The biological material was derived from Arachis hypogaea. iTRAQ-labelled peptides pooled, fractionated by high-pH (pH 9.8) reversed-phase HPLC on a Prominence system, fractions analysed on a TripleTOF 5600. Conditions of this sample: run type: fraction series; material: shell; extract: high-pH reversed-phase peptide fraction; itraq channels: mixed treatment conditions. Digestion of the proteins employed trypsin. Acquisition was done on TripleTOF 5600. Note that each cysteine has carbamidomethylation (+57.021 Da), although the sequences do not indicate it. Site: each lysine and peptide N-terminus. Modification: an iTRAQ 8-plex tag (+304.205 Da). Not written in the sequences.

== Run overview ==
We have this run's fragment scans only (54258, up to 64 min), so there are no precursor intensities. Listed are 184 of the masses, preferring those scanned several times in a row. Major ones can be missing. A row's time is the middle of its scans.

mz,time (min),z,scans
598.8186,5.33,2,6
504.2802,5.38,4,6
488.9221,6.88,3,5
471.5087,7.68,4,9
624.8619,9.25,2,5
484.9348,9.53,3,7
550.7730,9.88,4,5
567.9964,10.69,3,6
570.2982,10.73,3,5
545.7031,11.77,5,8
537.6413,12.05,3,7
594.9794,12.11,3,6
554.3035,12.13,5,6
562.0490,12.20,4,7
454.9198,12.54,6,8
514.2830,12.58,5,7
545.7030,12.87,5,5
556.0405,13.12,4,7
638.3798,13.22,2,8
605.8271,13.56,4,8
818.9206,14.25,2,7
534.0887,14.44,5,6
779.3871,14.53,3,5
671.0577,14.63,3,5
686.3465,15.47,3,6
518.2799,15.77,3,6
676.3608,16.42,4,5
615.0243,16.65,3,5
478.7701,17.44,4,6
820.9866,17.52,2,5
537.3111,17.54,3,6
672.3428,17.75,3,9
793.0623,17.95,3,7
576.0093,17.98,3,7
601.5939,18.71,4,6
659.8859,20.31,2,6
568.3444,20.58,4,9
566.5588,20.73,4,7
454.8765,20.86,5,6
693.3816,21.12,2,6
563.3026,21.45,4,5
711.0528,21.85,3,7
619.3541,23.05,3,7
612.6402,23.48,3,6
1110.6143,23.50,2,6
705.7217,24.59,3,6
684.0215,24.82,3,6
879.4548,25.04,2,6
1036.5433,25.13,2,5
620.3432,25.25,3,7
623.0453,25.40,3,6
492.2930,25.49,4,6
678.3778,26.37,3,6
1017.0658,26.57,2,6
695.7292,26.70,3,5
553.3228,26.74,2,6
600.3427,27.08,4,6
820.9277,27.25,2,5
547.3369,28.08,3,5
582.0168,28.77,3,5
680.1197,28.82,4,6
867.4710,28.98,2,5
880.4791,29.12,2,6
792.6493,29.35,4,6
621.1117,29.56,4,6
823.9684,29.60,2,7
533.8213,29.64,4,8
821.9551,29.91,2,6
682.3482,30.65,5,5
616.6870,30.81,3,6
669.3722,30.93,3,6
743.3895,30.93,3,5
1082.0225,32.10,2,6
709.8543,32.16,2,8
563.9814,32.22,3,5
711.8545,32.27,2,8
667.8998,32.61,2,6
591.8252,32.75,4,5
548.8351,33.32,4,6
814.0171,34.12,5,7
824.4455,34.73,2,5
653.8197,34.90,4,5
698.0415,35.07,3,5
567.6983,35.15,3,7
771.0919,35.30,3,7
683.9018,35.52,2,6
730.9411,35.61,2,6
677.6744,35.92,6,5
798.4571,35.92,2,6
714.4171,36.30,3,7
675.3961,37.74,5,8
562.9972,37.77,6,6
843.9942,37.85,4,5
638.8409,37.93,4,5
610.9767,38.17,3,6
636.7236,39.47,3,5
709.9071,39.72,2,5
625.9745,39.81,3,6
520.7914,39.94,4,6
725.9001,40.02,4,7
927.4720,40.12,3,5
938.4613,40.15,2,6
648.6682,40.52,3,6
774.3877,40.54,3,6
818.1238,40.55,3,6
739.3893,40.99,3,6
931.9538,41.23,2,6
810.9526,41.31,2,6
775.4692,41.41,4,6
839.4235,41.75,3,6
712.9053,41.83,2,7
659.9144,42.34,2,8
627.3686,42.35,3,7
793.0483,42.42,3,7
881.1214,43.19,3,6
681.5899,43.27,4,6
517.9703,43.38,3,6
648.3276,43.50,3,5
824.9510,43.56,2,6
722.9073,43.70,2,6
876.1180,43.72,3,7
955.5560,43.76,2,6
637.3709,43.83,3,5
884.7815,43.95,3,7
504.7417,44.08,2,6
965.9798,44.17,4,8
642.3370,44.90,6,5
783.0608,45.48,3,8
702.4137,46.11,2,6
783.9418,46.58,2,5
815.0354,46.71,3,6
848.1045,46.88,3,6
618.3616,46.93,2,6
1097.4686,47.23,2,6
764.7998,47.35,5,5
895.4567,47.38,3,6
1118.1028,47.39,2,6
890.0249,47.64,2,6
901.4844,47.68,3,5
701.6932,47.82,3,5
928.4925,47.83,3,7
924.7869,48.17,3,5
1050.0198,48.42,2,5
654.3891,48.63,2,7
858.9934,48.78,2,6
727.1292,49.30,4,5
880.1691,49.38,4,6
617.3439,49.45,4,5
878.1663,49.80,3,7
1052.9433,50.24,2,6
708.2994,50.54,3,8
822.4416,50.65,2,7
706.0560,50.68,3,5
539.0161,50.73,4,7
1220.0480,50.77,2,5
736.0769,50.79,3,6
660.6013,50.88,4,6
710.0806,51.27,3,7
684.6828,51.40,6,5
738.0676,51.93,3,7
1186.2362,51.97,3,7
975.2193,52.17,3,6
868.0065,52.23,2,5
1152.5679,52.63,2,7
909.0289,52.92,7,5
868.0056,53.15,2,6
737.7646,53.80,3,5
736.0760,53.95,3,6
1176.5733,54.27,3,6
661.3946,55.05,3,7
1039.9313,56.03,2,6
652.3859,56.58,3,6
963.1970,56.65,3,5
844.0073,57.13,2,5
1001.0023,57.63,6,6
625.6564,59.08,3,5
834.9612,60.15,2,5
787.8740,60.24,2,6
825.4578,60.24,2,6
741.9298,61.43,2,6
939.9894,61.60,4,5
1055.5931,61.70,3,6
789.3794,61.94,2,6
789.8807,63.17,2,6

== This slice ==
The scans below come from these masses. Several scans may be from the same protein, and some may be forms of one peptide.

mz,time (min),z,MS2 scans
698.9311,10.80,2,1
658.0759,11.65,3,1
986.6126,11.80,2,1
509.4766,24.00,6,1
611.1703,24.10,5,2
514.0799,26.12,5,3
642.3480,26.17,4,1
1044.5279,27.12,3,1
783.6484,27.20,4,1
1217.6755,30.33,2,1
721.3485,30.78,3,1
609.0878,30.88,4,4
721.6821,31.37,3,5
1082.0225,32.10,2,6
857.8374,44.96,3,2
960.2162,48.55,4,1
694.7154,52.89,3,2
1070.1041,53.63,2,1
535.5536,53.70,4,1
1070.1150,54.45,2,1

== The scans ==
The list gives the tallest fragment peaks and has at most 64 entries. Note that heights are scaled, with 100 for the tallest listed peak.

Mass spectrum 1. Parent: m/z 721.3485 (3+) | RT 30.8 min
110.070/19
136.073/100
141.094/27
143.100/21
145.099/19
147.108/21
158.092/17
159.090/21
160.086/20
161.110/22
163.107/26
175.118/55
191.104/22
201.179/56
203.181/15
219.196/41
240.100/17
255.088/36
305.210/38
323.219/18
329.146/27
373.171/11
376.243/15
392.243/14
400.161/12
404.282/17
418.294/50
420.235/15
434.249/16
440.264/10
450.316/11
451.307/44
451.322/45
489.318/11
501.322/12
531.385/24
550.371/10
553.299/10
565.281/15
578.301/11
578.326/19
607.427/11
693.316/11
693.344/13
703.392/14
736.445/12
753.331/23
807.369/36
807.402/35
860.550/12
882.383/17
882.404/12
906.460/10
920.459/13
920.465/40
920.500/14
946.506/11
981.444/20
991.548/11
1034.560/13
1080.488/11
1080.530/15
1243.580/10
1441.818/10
ID: SADNNLYVVEGMQFDR
Confidence: near certain
Interpreted peaks:
Imm-Y: 136.073
y1-NH3: 158.092
y1: 175.118
cleaved tag: 305.210
b1: 392.243
y4: 565.281
b3: 578.301
y6: 753.331
y7: 882.383
y8: 981.444
y9: 1080.530
y10: 1243.580

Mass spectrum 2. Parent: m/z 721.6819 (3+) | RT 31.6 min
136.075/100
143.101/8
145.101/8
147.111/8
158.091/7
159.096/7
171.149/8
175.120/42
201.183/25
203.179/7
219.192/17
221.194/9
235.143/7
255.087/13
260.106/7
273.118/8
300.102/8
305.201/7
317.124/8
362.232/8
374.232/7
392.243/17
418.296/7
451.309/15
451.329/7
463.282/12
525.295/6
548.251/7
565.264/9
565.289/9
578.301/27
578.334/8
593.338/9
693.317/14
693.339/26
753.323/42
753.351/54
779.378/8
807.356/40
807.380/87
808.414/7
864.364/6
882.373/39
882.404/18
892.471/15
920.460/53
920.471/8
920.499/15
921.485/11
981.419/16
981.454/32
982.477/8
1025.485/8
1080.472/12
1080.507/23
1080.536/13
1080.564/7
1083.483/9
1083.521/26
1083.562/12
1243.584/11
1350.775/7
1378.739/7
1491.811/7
Against scan 1, this peptide measures about 1.00 Da heavier. Shared peaks include scan 1's b1, b3, y1, y6, y7, y8, y9 and y10.
ID: SADN[+0.9840]NLYVVEGMQFDR
Confidence: very likely
Interpreted peaks:
Imm-Y: 136.075
y1-NH3: 158.091
y1: 175.120
int. MQ: 260.106
y2-NH3: 273.118
int. GMQ: 317.124
b1: 392.243
b2: 463.282
y4-NH3: 548.251
y4: 565.264
b3: 578.301
b4: 693.339
y6: 753.323
a5: 779.378
b5: 807.380
y7-H2O: 864.364
y7: 882.373
b6: 920.460
y8: 981.454
y9: 1080.507
b7: 1083.521
y10: 1243.584

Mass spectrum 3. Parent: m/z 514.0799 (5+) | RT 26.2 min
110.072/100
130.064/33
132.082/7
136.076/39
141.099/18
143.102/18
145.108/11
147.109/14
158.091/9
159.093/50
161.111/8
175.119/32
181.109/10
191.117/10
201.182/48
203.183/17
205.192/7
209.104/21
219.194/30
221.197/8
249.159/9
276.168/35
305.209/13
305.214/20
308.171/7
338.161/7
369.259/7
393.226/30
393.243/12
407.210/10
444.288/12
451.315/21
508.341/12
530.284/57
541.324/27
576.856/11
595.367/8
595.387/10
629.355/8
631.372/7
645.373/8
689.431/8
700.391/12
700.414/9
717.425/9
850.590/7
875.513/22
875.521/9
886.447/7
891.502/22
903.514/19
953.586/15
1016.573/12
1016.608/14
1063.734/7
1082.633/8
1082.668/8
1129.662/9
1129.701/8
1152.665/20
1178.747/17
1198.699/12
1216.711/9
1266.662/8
ID: KSEQAHYLDWAVHAFR
Confidence: near certain
Interpreted peaks:
Imm-H: 110.072
Imm-Y: 136.076
y1-NH3: 158.091
Imm-W: 159.093
y1: 175.119
cleaved tag: 305.214
int. AVH: 308.171
b1^2: 369.259
y3: 393.226
y4: 530.284
b4^2: 541.324
b5^2: 576.856
y5: 629.355
b6^2: 645.373
y6: 700.391
b3: 953.586
b5: 1152.665

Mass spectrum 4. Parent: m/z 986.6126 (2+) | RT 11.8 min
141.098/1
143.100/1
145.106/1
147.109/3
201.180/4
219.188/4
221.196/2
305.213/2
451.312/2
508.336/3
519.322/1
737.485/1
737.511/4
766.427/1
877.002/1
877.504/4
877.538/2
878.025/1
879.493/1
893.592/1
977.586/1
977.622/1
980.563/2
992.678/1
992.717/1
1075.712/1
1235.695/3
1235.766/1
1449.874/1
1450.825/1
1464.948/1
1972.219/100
ID: KGVVTLEEGK
Confidence: very likely
Interpreted peaks:
cleaved tag: 305.213
y1: 451.312
y2: 508.336
b1: 737.511
y4: 766.427
y5: 879.493
b3: 893.592
precursor-H2O^2: 977.622
y6: 980.563
b4: 992.678
b5-H2O: 1075.712
y9: 1235.695
precursor: 1972.219

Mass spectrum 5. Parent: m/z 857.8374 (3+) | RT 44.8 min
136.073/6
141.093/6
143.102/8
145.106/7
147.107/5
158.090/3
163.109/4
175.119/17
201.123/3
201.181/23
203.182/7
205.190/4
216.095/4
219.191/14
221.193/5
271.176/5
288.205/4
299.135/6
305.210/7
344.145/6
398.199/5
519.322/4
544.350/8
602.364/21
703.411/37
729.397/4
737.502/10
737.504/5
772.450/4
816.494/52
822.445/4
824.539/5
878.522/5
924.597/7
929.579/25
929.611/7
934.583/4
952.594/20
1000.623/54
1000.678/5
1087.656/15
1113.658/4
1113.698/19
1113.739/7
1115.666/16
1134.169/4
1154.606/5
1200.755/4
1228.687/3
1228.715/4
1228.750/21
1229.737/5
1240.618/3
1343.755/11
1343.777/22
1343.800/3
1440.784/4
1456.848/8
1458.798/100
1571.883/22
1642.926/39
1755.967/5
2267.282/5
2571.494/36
ID: KSQYLDDIAILTGGTVIR
Confidence: near certain
Interpreted peaks:
Imm-Y: 136.073
y1-NH3: 158.090
y1: 175.119
int. TV: 201.123
y2-NH3: 271.176
y2: 288.205
int. LDD: 344.145
y6: 602.364
y7: 703.411
b1: 737.504
y8: 816.494
b2: 824.539
b10^2: 878.522
a3: 924.597
y9: 929.579
b3-H2O: 934.583
b3: 952.594
y10: 1000.623
y11: 1113.698
b4: 1115.666
a5: 1200.755
y12: 1228.715
b5: 1228.750
y13: 1343.755
b6: 1343.777
b7-H2O: 1440.784
y14: 1456.848
b7: 1458.798
b8: 1571.883
b9: 1642.926
b16-NH3: 2267.282
precursor: 2571.494

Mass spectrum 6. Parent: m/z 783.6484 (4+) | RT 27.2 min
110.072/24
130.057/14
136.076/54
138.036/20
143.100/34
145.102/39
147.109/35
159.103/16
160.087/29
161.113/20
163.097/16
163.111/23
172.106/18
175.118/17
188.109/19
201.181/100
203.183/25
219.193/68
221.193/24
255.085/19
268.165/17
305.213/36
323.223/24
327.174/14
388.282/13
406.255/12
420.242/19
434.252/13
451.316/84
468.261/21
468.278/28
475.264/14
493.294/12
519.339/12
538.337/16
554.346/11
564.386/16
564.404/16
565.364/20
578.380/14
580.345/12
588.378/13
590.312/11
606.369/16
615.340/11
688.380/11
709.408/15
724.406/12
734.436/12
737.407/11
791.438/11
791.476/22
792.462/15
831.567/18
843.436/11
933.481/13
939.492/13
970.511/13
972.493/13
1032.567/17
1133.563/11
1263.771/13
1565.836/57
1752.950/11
ID: YFNNEDYEADKYDEYLK
Confidence: very likely
Interpreted peaks:
Imm-Y: 136.076
cleaved tag: 305.213
y4-NH3^2: 420.242
y1: 451.316
b1: 468.278
y2: 564.404
b2: 615.340
b4: 843.436
y9: 1752.950

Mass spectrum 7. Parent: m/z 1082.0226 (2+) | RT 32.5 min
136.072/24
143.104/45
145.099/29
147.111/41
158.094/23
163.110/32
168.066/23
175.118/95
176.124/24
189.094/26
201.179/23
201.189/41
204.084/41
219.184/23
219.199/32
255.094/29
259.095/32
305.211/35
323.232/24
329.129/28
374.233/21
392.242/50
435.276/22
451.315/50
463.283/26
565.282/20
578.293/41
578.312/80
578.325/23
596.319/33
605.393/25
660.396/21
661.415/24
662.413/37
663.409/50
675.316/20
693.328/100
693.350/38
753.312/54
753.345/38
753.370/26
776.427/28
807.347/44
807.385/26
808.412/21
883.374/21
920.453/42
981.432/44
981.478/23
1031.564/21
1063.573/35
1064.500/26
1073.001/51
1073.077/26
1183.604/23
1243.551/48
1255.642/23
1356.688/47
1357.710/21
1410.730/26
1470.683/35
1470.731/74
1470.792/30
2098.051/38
Same neutral mass as scan 2, at another charge. Shared peaks include that scan's b1, b2, b3, b4, b5, b6, y1 and y8.
ID: SADN[+0.9840]NLYVVEGMQFDR
Confidence: very likely
Interpreted peaks:
y1-NH3: 158.094
y1: 175.118
y1+i: 176.124
cleaved tag: 305.211
b1: 392.242
b2: 463.283
y4: 565.282
b3: 578.312
b4-H2O: 675.316
b4: 693.328
y6: 753.345
b5: 807.385
b6: 920.453
y8: 981.432
precursor-H2O^2: 1073.001
y11: 1356.688
b10: 1410.730
y12: 1470.683

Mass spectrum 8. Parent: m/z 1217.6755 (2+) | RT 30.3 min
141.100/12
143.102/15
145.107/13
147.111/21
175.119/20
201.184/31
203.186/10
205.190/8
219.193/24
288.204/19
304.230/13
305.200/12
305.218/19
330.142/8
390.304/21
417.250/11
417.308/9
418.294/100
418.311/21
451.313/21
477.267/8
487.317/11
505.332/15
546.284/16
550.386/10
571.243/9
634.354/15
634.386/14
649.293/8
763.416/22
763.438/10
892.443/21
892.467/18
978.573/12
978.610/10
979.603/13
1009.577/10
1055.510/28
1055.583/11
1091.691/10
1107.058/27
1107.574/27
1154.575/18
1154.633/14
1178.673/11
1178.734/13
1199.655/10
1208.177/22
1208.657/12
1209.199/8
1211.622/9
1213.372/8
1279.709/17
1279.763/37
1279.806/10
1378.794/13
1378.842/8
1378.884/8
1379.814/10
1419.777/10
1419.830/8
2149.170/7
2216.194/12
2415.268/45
ID: ISEEEYVTSIKEEIR at M+1
Confidence: near certain
Interpreted peaks:
y1: 175.119
y2: 288.204
a1: 390.304
y3: 417.250
b1: 418.294
b2-H2O: 487.317
b2: 505.332
y4: 546.284
b4: 763.416
b5: 892.467
y5: 978.573
b6: 1055.510
y6: 1091.691
b7: 1154.575
precursor-H2O^2: 1208.177
precursor-NH3^2: 1208.657
y8: 1279.763
y9: 1378.842

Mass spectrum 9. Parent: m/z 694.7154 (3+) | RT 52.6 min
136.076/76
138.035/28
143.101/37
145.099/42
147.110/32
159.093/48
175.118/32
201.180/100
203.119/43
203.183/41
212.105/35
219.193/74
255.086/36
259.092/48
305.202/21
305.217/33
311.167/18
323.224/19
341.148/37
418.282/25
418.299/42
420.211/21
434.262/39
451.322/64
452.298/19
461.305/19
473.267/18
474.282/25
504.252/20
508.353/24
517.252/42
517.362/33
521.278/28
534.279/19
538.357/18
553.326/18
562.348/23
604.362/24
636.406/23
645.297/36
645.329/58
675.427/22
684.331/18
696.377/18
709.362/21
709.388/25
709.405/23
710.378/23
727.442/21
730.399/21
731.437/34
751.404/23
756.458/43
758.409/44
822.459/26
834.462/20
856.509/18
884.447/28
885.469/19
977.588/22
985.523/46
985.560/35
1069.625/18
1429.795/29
ID: no confident match

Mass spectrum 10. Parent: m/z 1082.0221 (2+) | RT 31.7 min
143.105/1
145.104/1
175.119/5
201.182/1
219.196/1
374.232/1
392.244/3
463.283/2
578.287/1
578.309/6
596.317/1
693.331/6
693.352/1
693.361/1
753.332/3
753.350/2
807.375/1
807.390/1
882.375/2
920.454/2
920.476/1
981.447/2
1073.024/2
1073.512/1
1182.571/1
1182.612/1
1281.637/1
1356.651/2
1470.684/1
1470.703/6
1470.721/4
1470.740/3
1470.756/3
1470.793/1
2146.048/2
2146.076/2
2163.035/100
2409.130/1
The same precursor as scan 7. Shared peaks include scan 7's b3, b4, b5, b6, y1, y6, y8 and y12.
ID: SADN[+0.9840]NLYVVEGMQFDR
Confidence: near certain
Interpreted peaks:
y1: 175.119
b1: 392.244
b2: 463.283
b3: 578.309
b4: 693.331
y6: 753.332
b5: 807.375
y7: 882.375
b6: 920.454
y8: 981.447
precursor-H2O^2: 1073.024
precursor-NH3^2: 1073.512
b8: 1182.612
y11: 1356.651
y12: 1470.703
precursor: 2163.035

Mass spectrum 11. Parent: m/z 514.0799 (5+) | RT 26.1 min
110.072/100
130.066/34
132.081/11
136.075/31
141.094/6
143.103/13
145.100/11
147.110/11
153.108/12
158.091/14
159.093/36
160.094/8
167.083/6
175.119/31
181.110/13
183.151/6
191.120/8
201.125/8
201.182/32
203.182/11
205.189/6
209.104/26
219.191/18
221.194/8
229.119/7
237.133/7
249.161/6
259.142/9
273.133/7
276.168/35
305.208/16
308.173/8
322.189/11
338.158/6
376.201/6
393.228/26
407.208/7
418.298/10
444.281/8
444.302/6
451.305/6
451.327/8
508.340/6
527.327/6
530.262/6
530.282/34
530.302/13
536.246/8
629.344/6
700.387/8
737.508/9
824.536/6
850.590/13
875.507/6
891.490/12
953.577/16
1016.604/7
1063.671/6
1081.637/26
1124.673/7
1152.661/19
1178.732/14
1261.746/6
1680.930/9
Same precursor as scan 3 and at about the same time. The peaks in common include scan 3's b3, b5, y1, y3, y4, y5 and y6.
ID: KSEQAHYLDWAVHAFR
Confidence: near certain
Interpreted peaks:
Imm-H: 110.072
Imm-Y: 136.075
y1-NH3: 158.091
Imm-W: 159.093
Imm-W+i: 160.094
y1: 175.119
int. AH: 209.104
int. LD: 229.119
int. VH: 237.133
cleaved tag: 305.208
int. AVH: 308.173
y2: 322.189
y3-NH3: 376.201
y3: 393.228
y4: 530.282
y5: 629.344
y6: 700.387
b1: 737.508
b2: 824.536
b3: 953.577
b4: 1081.637
b5: 1152.661
b9: 1680.930

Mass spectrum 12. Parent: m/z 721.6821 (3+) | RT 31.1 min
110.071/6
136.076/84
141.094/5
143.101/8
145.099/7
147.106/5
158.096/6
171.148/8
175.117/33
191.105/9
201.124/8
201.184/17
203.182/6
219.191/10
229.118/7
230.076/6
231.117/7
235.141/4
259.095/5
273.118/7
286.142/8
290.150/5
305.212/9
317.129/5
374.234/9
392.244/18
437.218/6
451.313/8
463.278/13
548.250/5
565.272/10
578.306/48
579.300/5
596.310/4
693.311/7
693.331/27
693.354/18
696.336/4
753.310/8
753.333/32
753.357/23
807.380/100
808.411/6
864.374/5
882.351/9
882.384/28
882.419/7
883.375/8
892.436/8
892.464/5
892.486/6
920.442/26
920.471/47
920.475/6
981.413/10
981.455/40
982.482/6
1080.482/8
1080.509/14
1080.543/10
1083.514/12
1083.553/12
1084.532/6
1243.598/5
Same precursor as scan 2. Recurring here: that scan's b7, y1, y4, y6, y7, y8, y9 and y10.
ID: SADN[+0.9840]NLYVVEGMQFDR
Confidence: very likely
Interpreted peaks:
Imm-Y: 136.076
y1: 175.117
int. VE-CO: 201.124
int. VE: 229.118
int. N[+0.9840]N: 230.076
y2-NH3: 273.118
y2: 290.150
cleaved tag: 305.212
int. GMQ: 317.129
b1: 392.244
y3: 437.218
b2: 463.278
y4-NH3: 548.250
y4: 565.272
b3: 578.306
b4: 693.331
y6: 753.333
b5: 807.380
y7-H2O: 864.374
y7: 882.384
a6: 892.464
b6: 920.471
y8: 981.455
y9: 1080.509
b7: 1083.514
y10: 1243.598

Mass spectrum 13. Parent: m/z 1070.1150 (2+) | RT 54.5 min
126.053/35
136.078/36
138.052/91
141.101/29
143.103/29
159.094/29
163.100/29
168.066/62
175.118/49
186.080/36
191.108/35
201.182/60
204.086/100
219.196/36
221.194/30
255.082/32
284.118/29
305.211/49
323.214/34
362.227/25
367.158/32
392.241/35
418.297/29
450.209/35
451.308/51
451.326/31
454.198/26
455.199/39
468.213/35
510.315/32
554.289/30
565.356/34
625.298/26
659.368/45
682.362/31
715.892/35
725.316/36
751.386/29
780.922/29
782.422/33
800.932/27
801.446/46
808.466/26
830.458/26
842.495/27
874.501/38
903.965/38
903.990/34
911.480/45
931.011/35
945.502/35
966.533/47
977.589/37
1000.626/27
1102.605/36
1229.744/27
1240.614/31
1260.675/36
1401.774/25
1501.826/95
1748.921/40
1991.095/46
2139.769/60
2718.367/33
ID: SQYLDDIAILTGGTVIR
Confidence: very likely
Interpreted peaks:
Imm-Y: 136.078
y1: 175.118
cleaved tag: 305.211
b1: 392.241
y15-H2O^2: 801.446
b5: 911.480
y10: 1000.626

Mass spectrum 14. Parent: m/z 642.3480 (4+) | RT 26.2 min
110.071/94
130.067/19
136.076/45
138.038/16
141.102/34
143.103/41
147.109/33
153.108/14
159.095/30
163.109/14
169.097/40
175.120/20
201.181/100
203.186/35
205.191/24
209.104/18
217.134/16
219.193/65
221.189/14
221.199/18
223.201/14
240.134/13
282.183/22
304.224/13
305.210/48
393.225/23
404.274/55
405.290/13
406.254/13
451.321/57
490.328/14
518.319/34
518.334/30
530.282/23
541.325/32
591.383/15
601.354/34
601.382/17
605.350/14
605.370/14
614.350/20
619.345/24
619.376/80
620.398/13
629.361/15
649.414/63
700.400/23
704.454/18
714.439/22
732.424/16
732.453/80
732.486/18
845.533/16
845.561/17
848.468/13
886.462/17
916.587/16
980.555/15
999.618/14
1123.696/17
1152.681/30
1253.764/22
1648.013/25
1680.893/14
Same neutral mass as scan 3, at another charge and at about the same time. The peaks in common include that scan's b4^2, b5, y1, y3, y4, y5 and y6.
ID: KSEQAHYLDWAVHAFR
Confidence: near certain
Interpreted peaks:
Imm-H: 110.071
Imm-Y: 136.076
y1: 175.120
cleaved tag: 305.210
y3: 393.225
y4: 530.282
b4^2: 541.325
y5: 629.361
y6: 700.400
y7: 886.462
b5: 1152.681
b9: 1680.893

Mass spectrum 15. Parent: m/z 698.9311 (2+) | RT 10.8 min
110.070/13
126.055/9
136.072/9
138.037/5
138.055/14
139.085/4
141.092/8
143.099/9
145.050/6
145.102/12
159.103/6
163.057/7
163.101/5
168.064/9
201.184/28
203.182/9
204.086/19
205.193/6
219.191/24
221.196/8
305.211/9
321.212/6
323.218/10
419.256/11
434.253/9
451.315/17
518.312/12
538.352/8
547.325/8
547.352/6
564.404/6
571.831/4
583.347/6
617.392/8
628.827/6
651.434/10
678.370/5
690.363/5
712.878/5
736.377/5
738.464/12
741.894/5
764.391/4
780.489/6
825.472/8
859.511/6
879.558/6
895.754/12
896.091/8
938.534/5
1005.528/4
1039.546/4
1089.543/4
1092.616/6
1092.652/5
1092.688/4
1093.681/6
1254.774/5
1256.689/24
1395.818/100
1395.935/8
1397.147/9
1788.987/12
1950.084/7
ID: NVVLESK
Confidence: very likely
Interpreted peaks:
cleaved tag: 305.211
b1: 419.256
y1: 451.315
y2: 538.352
b3: 617.392
y4: 780.489
b5: 859.511
y5: 879.558

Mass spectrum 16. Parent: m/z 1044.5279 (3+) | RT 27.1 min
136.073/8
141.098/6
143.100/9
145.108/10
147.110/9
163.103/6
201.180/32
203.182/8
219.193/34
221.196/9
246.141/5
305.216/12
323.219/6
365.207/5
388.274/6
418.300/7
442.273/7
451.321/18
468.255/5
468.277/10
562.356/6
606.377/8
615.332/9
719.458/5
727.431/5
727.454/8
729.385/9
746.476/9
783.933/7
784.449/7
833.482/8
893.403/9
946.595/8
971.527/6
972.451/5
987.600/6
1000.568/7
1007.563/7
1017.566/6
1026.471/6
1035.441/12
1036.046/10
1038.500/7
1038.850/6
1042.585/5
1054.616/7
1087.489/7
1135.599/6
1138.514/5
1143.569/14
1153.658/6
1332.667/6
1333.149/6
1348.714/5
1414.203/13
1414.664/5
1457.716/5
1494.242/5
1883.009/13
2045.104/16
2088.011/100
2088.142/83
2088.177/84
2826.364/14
ID: YFNNEDYEADKYDEYLK
Confidence: very likely
Interpreted peaks:
Imm-Y: 136.073
y1: 451.321
b1: 468.277
y3: 727.454
b3: 729.385
y5: 971.527
precursor-NH3^3: 1038.850
b6: 1087.489
b13^2: 1138.514
y16^2: 1332.667
y11: 2045.104

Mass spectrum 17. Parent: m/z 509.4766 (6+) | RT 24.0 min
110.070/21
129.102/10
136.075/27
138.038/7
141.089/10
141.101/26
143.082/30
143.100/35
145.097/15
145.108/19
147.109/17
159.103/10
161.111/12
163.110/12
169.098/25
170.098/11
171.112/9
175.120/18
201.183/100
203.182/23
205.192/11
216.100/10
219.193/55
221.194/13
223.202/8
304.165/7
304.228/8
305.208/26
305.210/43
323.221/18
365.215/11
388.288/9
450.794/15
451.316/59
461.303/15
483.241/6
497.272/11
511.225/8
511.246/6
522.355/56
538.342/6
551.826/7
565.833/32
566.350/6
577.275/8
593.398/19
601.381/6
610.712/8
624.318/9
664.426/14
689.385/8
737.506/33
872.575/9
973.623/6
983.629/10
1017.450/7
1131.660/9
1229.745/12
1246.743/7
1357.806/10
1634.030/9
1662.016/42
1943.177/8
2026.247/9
ID: KYTEVKPALTNMVAAAK
Confidence: near certain
Interpreted peaks:
Imm-Y: 136.075
cleaved tag: 305.210
b2^2: 450.794
y1: 451.316
int. PALTN: 497.272
y2: 522.355
b4^2: 565.833
y3: 593.398
b8^3: 610.712
y4: 664.426
b1: 737.506
a2: 872.575
a3: 973.623
b3-H2O: 983.629
b5: 1229.745
a6: 1634.030
b6: 1662.016
b9: 1943.177
b10-H2O: 2026.247

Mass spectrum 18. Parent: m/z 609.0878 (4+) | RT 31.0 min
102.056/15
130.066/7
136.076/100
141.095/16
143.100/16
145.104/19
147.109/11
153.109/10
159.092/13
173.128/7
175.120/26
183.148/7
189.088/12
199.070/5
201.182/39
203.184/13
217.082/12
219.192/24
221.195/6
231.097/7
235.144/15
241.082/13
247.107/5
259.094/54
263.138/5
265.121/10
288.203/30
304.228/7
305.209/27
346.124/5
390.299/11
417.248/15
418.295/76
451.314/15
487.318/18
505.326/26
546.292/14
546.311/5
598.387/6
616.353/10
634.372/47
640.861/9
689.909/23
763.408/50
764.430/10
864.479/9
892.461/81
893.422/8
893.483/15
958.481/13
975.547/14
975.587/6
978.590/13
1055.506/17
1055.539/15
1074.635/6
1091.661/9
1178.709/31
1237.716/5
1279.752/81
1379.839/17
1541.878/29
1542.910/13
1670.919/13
ID: ISEEEYVTSIKEEIR
Confidence: near certain
Interpreted peaks:
Imm-E: 102.056
Imm-Y: 136.076
y1: 175.120
int. TS: 189.088
int. SE-H2O: 199.070
int. SE: 217.082
int. EE-CO: 231.097
int. YV-CO: 235.144
int. EE-H2O: 241.082
int. EE: 259.094
int. YV: 263.138
y2: 288.203
int. SEE: 346.124
a1: 390.299
y3: 417.248
b1: 418.295
b2-H2O: 487.318
b2: 505.326
y4: 546.292
b3-H2O: 616.353
b3: 634.372
y9^2: 689.909
b4: 763.408
b5: 892.461
y5: 978.590
b6: 1055.506
y6-NH3: 1074.635
y6: 1091.661
y7: 1178.709
y8: 1279.752
y10: 1541.878
y11: 1670.919

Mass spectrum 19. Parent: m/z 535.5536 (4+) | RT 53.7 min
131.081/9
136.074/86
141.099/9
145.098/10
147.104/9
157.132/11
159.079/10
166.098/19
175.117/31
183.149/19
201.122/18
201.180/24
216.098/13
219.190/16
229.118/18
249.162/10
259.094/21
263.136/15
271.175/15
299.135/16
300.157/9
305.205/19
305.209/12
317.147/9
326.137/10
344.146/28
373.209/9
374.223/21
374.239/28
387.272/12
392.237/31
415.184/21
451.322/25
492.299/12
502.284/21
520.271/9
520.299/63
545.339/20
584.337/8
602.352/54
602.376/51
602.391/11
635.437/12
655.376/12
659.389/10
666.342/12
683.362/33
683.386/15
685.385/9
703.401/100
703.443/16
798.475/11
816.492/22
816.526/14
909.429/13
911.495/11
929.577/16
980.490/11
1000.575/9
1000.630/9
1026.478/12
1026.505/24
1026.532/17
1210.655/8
The same neutral mass as scan 13, at another charge. Recurring here: scan 13's b1, b5, y1 and y10.
ID: SQYLDDIAILTGGTVIR
Confidence: near certain
Interpreted peaks:
Imm-Y: 136.074
y1: 175.117
int. TV: 201.122
int. TGG: 216.098
int. LD: 229.118
y2-NH3: 271.175
int. DIA: 300.157
int. TGGT: 317.147
int. LDD: 344.146
y3: 387.272
b1: 392.237
int. DDIA: 415.184
a2: 492.299
b2-H2O: 502.284
b2: 520.299
y5: 545.339
y6: 602.352
a3: 655.376
b3-NH3: 666.342
b3: 683.362
y7: 703.401
y8-H2O: 798.475
y8: 816.492
b5: 911.495
y9: 929.577
y10: 1000.630
b6: 1026.505

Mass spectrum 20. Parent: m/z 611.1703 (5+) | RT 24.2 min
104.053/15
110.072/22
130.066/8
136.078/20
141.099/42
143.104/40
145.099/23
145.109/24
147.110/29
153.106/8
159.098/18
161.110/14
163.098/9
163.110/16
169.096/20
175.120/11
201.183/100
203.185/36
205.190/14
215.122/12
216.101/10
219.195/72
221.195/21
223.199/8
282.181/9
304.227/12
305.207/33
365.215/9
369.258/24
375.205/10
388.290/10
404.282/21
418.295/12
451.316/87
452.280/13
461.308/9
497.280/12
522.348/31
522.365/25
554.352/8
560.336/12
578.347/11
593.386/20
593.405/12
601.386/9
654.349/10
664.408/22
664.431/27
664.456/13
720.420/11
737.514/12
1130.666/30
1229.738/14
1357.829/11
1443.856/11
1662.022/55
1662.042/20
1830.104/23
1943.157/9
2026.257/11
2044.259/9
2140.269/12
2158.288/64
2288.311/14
The same neutral mass as scan 17, at another charge and at about the same time. Recurring here: scan 17's b1, b5, b6, y1, y2, y3 and y4.
ID: KYTEVKPALTNMVAAAK
Confidence: near certain
Interpreted peaks:
Imm-M: 104.053
Imm-Y: 136.078
int. PAL: 282.181
b1^2: 369.258
y1: 451.316
y2: 522.348
y3: 593.386
y4: 664.431
b1: 737.514
b4: 1130.666
b5: 1229.738
b6: 1662.042
b8: 1830.104
b10-H2O: 2026.257
b10: 2044.259
b11-H2O: 2140.269
b11: 2158.288

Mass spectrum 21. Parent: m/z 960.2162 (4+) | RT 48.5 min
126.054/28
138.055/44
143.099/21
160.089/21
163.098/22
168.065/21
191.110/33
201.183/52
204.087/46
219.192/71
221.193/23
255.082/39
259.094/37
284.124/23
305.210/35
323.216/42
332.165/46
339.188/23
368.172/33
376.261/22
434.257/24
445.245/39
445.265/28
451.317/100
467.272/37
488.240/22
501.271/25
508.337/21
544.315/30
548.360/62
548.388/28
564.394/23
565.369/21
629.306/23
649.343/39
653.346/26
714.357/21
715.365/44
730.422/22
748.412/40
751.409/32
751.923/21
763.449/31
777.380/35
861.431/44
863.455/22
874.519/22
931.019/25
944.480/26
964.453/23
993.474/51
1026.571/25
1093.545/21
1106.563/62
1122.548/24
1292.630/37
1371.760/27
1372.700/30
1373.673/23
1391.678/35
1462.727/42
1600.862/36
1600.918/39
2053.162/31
ID: EVEDSELADVAAVSAGNNYEVGNMIAEAM[+15.9949]SK
Confidence: toss-up
Alternatives: EVEDSELADVAAVSAGNNYEVGNM[+15.9949]IAEAMSK (long shot)
Interpreted peaks under the best match:
b1: 434.257
y1: 451.317
b4: 777.380
b6: 993.474
b7: 1106.563
b9: 1292.630
b10-H2O: 1373.673
b10: 1391.678
b11: 1462.727

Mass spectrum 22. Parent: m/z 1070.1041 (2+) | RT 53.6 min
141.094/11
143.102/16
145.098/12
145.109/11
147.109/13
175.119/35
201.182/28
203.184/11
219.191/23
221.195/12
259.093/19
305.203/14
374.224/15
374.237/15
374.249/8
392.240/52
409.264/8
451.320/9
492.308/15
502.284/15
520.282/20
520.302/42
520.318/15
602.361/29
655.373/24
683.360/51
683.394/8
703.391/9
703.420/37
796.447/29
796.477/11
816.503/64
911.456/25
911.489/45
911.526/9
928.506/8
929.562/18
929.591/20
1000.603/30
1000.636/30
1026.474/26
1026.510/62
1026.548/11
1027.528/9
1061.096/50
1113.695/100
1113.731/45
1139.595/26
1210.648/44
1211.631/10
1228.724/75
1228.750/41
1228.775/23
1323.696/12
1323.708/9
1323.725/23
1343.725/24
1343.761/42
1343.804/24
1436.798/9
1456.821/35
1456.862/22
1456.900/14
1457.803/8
The same neutral mass as scan 19, at another charge and at about the same time. Shared peaks include that scan's b2, b3, b5, b6, y1, y6, y8 and y9.
ID: SQYLDDIAILTGGTVIR
Confidence: near certain
Interpreted peaks:
y1: 175.119
b1: 392.240
a2: 492.308
b2-H2O: 502.284
b2: 520.302
y6: 602.361
a3: 655.373
b3: 683.360
y7: 703.420
b4: 796.447
y8: 816.503
b5: 911.489
y9: 929.591
y10: 1000.603
b6: 1026.510
precursor-H2O^2: 1061.096
y11: 1113.695
b7: 1139.595
b8: 1210.648
y12: 1228.724
b9: 1323.708
y13: 1343.761
b10: 1436.798
y14: 1456.821

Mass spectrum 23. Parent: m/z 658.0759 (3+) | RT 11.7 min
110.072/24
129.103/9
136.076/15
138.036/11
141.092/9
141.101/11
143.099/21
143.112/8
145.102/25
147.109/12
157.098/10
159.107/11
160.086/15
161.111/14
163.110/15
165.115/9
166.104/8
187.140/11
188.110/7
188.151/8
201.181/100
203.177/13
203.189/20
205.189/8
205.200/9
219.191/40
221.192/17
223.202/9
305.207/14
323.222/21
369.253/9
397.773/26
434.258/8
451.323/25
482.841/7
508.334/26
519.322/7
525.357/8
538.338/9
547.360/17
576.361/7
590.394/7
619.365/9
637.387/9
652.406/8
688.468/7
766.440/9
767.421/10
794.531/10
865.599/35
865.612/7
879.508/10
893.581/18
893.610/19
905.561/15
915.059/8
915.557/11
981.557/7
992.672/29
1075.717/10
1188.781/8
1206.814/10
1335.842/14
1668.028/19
Same neutral mass as scan 4, in a different charge state and at about the same time. Shared peaks include scan 4's b3, b4, y1, y2, y4 and y5.
ID: KGVVTLEEGK
Confidence: near certain
Interpreted peaks:
b2^2: 397.773
y1: 451.323
y2: 508.334
b5^2: 547.360
y3-H2O: 619.365
y3: 637.387
precursor-NH3^3: 652.406
y4: 766.440
b2: 794.531
a3: 865.612
y5: 879.508
b3: 893.610
b4: 992.672
b5-H2O: 1075.717
b6-H2O: 1188.781
b6: 1206.814
b7: 1335.842

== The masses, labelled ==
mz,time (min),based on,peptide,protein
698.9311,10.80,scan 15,NVVLESK,RuBisCO large subunit-binding protein subunit beta (A0A445CHG7)
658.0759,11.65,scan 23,KGVVTLEEGK,RuBisCO large subunit-binding protein subunit beta (A0A445CHG7)
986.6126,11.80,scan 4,KGVVTLEEGK,RuBisCO large subunit-binding protein subunit beta (A0A445CHG7)
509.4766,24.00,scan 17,KYTEVKPALTNMVAAAK,5-methyltetrahydropteroyltriglutamate--homocysteine S-methyltransferase (A0A445CSG3)
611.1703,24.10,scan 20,KYTEVKPALTNMVAAAK,5-methyltetrahydropteroyltriglutamate--homocysteine S-methyltransferase (A0A445CSG3)
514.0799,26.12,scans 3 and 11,KSEQAHYLDWAVHAFR,5-methyltetrahydropteroyltriglutamate--homocysteine S-methyltransferase (A0A445CSG3)
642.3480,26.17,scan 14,KSEQAHYLDWAVHAFR,5-methyltetrahydropteroyltriglutamate--homocysteine S-methyltransferase (A0A445CSG3)
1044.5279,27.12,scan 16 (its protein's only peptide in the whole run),YFNNEDYEADKYDEYLK,ABC transporter B family member (A0A445C7V5) (rests on one peptide)
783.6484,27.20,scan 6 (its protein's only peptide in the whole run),YFNNEDYEADKYDEYLK,ABC transporter B family member (A0A445C7V5) (rests on one peptide)
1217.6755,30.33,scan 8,ISEEEYVTSIKEEIR at M+1,5-methyltetrahydropteroyltriglutamate--homocysteine S-methyltransferase (A0A445CSG3)
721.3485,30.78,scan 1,SADNNLYVVEGMQFDR,a variant or close relative of RuBisCO large subunit-binding protein subunit beta (A0A445CHG7)
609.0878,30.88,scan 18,ISEEEYVTSIKEEIR,5-methyltetrahydropteroyltriglutamate--homocysteine S-methyltransferase (A0A445CSG3)
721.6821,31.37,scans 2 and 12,SADN[+0.9840]NLYVVEGMQFDR,a variant or close relative of RuBisCO large subunit-binding protein subunit beta (A0A445CHG7)
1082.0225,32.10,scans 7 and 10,SADN[+0.9840]NLYVVEGMQFDR,a variant or close relative of RuBisCO large subunit-binding protein subunit beta (A0A445CHG7)
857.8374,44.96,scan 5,KSQYLDDIAILTGGTVIR,RuBisCO large subunit-binding protein subunit beta (A0A445CHG7)
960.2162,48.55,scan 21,EVEDSELADVAAVSAGNNYEVGNMIAEAM[+15.9949]SK (site uncertain),RuBisCO large subunit-binding protein subunit beta (A0A445CHG7)
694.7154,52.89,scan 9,unknown,-
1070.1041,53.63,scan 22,SQYLDDIAILTGGTVIR,RuBisCO large subunit-binding protein subunit beta (A0A445CHG7)
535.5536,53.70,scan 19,SQYLDDIAILTGGTVIR,RuBisCO large subunit-binding protein subunit beta (A0A445CHG7)
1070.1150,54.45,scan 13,SQYLDDIAILTGGTVIR,RuBisCO large subunit-binding protein subunit beta (A0A445CHG7)

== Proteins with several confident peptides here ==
- Scans 1, 2, 4, 5, 7, 10, 12, 13, 15, 19, 21, 22 and 23: 6 peptides of RuBisCO large subunit-binding protein subunit beta (Ahy_A07g036958, A0A445CHG7) or of its close relatives.
- Scans 3, 8, 11, 14, 17, 18 and 20: 3 peptides of 5-methyltetrahydropteroyltriglutamate--homocysteine S-methyltransferase (Ahy_A06g029153, A0A445CSG3). These scans cover residues 458-472, 617-632 and 739-755 of its 763 residues.